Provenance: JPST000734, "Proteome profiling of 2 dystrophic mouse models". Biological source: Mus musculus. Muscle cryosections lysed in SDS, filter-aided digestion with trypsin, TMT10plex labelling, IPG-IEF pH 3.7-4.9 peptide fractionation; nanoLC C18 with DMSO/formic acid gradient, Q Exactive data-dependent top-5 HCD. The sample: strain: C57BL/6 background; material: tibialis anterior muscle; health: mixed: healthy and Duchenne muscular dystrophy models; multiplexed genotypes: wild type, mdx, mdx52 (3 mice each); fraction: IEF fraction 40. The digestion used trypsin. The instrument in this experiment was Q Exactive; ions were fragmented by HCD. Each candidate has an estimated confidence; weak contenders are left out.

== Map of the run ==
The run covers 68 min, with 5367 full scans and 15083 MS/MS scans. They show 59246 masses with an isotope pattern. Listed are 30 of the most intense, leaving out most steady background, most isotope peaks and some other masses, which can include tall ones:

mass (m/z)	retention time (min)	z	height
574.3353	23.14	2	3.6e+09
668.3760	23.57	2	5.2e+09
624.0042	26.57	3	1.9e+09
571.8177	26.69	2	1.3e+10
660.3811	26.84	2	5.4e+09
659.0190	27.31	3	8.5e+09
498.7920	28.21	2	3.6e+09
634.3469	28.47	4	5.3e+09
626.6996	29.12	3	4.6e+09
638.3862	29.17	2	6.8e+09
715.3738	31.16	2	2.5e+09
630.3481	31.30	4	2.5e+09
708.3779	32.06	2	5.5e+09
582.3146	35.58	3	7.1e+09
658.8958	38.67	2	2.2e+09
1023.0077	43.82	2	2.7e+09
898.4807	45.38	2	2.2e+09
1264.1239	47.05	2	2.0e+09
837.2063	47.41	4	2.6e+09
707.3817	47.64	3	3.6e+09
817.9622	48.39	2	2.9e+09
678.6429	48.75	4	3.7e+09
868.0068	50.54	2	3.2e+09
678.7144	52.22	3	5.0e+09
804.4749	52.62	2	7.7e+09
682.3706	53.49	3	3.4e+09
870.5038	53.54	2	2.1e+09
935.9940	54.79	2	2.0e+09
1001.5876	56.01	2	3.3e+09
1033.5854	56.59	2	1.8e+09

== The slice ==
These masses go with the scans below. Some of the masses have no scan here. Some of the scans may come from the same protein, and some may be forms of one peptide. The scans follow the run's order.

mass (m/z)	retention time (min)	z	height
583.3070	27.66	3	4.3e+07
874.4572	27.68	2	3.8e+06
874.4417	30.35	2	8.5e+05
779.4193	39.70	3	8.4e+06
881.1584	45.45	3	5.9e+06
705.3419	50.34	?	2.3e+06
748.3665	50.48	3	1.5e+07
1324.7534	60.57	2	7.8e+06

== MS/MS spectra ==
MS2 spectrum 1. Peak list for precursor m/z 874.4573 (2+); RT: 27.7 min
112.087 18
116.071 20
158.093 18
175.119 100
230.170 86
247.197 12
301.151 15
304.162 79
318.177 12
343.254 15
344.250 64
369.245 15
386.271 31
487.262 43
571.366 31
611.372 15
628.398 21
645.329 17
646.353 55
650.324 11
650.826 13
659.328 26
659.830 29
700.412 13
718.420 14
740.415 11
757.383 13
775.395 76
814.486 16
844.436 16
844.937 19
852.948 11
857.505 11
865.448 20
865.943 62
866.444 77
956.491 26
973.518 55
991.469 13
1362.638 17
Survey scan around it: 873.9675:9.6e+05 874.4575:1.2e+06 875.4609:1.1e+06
Possible sequences:
#1 (tmt)-RLEETDESQLE(me)R 0.90
Peak labels: 112.087 -> imm(R-17) | 158.093 -> y1-17 | 175.119 -> y1 | 230.170 -> tag ion | 301.151 -> y2-17 | 318.177 -> y2 | 386.271 -> b1 | 487.262 -> b6^2 | 611.372 -> b3-17 | 628.398 -> b3 | 646.353 -> y5 | 650.324 -> b9-18^2 | 650.826 -> b9-18^2+i | 659.328 -> b9^2 | 659.830 -> b9^2+i | 740.415 -> b4-17 | 757.383 -> y6-18 | 775.395 -> y6 | 865.448 -> precursor-18^2 | 865.943 -> precursor-17^2 | 866.444 -> precursor-17^2+i | 956.491 -> b6-17 | 973.518 -> b6 | 991.469 -> y8 | 1362.638 -> y11

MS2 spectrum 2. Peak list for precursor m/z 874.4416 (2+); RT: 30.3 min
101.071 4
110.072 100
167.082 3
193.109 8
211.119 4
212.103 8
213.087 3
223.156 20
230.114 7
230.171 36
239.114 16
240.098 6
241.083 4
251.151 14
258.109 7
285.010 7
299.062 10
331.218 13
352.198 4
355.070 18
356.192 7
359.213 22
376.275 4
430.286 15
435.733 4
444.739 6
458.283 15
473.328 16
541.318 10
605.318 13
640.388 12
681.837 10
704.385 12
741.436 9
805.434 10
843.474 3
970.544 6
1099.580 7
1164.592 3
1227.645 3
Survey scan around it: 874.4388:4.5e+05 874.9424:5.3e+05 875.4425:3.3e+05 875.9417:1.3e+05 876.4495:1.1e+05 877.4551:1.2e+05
Possible sequences:
#1 (tmt)-EVM(ox)VTTQEQTHIS 0.99
Peak labels: 101.071 -> imm(Q) | 110.072 -> imm(H) | 211.119 -> int TH-28 | 212.103 -> int TQ-18 | 223.156 -> int HI-28 | 230.114 -> int TQ | 230.171 -> tag ion | 239.114 -> int TH | 240.098 -> int QE-18 | 251.151 -> int HI | 258.109 -> int QE | 331.218 -> a1 | 352.198 -> int THI | 356.192 -> y3 | 359.213 -> b1 | 430.286 -> a2 | 458.283 -> b2 | 541.318 -> b3-64 | 605.318 -> b3 | 640.388 -> b4-64 | 704.385 -> b4 | 741.436 -> b5-64 | 805.434 -> b5 | 970.544 -> b7-64 | 1099.580 -> b8-64 | 1227.645 -> b9-64

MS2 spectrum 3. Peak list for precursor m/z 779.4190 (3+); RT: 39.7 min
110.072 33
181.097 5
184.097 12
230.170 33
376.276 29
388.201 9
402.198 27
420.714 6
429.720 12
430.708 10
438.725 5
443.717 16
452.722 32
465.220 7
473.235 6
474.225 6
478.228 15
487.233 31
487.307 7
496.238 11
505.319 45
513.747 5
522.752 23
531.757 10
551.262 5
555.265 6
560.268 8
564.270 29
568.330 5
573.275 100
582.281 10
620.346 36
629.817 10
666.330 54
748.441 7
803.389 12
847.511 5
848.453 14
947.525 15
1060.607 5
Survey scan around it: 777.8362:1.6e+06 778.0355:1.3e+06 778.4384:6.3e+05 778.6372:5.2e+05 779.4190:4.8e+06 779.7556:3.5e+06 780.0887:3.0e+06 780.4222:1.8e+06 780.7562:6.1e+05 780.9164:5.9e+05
Possible sequences:
#1 (tmt)-YGTDHTSATLIVK(succ)DEK(tmt) 0.90
Peak labels: 110.072 -> imm(H) | 230.170 -> tag ion | 376.276 -> y1 | 402.198 -> b5^2 | 443.717 -> b6-18^2 | 452.722 -> b6^2 | 487.233 -> b7-18^2 | 487.307 -> y2-18 | 496.238 -> b7^2 | 505.319 -> y2 | 522.752 -> b8-18^2 | 531.757 -> b8^2 | 573.275 -> b9-18^2 | 582.281 -> b9^2 | 620.346 -> y3 | 629.817 -> b10-18^2 | 666.330 -> b4 | 803.389 -> b5 | 848.453 -> y4 | 947.525 -> y5 | 1060.607 -> y6

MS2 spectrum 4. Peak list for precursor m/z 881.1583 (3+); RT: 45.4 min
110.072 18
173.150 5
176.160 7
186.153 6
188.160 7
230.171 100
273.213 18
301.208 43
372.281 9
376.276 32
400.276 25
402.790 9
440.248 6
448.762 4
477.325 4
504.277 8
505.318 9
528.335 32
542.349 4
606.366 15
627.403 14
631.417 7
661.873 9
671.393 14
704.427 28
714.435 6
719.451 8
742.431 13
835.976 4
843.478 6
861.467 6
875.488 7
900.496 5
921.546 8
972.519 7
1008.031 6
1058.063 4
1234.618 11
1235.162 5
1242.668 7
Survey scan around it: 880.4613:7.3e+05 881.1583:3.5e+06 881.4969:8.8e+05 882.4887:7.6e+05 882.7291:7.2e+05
Possible sequences:
#1 (tmt)-AVQVSEEFDK(tmt)ETTLTEK(tmt) 0.99
Peak labels: 230.171 -> tag ion | 273.213 -> a1 | 301.208 -> b1 | 372.281 -> a2 | 376.276 -> y1 | 400.276 -> b2 | 505.318 -> y2 | 528.335 -> b3 | 606.366 -> y3 | 627.403 -> b4 | 704.427 -> y8^2 | 714.435 -> b5 | 719.451 -> y4 | 843.478 -> b6 | 875.488 -> precursor-17^3 | 921.546 -> y6 | 972.519 -> b7 | 1008.031 -> y13^2 | 1234.618 -> b9

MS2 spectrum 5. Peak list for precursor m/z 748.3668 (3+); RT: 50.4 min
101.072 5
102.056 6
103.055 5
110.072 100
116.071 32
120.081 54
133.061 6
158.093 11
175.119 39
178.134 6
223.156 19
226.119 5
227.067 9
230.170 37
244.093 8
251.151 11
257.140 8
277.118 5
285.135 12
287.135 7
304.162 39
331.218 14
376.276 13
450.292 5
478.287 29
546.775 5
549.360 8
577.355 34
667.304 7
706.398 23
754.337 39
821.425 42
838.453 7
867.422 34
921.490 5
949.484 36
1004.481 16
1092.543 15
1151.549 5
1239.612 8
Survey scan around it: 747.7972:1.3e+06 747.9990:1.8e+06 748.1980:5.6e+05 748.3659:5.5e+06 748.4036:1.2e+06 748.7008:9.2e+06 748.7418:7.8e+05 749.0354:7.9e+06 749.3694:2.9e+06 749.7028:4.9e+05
Possible sequences:
#1 (tmt)-TFVEDQE(me)FHISSFEER 0.90
Peak labels: 101.072 -> imm(Q) | 102.056 -> imm(E) | 110.072 -> imm(H) | 120.081 -> imm(F) | 158.093 -> y1-17 | 175.119 -> y1 | 223.156 -> int HI-28 | 230.170 -> tag ion | 244.093 -> int DQ | 251.151 -> int HI | 257.140 -> int FH-28 | 277.118 -> int FE | 285.135 -> int FH | 287.135 -> y2-17 | 304.162 -> y2 | 331.218 -> b1 | 450.292 -> a2 | 478.287 -> b2 | 549.360 -> a3 | 577.355 -> b3 | 667.304 -> y5 | 706.398 -> b4 | 754.337 -> y6 | 821.425 -> b5 | 867.422 -> y7 | 921.490 -> a6 | 949.484 -> b6 | 1004.481 -> y8 | 1092.543 -> b7 | 1151.549 -> y9 | 1239.612 -> b8

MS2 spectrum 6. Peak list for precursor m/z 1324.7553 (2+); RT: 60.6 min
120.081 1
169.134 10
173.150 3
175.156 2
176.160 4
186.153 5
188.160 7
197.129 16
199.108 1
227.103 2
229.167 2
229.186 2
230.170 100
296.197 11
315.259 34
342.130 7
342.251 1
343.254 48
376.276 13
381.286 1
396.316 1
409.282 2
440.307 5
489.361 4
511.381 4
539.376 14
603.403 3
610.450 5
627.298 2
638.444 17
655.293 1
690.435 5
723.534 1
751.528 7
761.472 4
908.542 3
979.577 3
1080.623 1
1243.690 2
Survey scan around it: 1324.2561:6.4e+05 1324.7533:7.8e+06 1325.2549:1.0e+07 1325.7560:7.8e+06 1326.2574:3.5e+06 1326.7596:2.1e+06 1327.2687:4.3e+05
Possible sequences:
#1 (tmt)-IPVVLPEDE(me)GIYTAFASNIK(tmt) 0.40
#2 (tmt)-IPVVLPE(me)DEGIYTAFASNIK(tmt) 0.35
#3 (tmt)-IPVVLPED(me)EGIYTAFASNIK(tmt) 0.10
Localization is not certain.
Peak labels (top candidate): 120.081 -> imm(F) | 169.134 -> int PV-28 | 197.129 -> int PV | 199.108 -> int PE-28 | 227.103 -> int PE | 230.170 -> tag ion | 296.197 -> int PVV | 315.259 -> a1 | 342.130 -> int PED | 343.254 -> b1 | 376.276 -> y1 | 409.282 -> int PVVL | 440.307 -> b2 | 489.361 -> y2 | 511.381 -> a3 | 539.376 -> b3 | 603.403 -> y3 | 610.450 -> a4 | 638.444 -> b4 | 655.293 -> int PEDE(me)GI | 690.435 -> y4 | 723.534 -> a5 | 751.528 -> b5 | 761.472 -> y5 | 908.542 -> y6 | 979.577 -> y7 | 1080.623 -> y8 | 1243.690 -> y9

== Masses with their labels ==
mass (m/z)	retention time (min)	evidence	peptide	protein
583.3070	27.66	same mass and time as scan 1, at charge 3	(tmt)-RLEETDESQLE(me)R	Ttn
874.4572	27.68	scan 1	(tmt)-RLEETDESQLE(me)R	Ttn
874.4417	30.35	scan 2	(tmt)-EVM(ox)VTTQEQTHIS	Ttn
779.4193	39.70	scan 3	(tmt)-YGTDHTSATLIVK(succ)DEK(tmt)	Ttn
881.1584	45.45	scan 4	(tmt)-AVQVSEEFDK(tmt)ETTLTEK(tmt)	Ttn
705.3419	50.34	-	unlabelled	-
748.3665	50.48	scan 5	(tmt)-TFVEDQE(me)FHISSFEER	Ttn
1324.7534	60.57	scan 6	(tmt)-IPVVLPEDE(me)GIYTAFASNIK(tmt) (site uncertain)	Ttn

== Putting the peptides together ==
- Scans 1, 2, 3, 4, 5 and 6: 6 peptides of Titin (Ttn, A2ASS6). These scans cover residues 496-508, 1034-1050, 1240-1255, 1353-1372, 1448-1459 and 1789-1804 of its 35213 residues.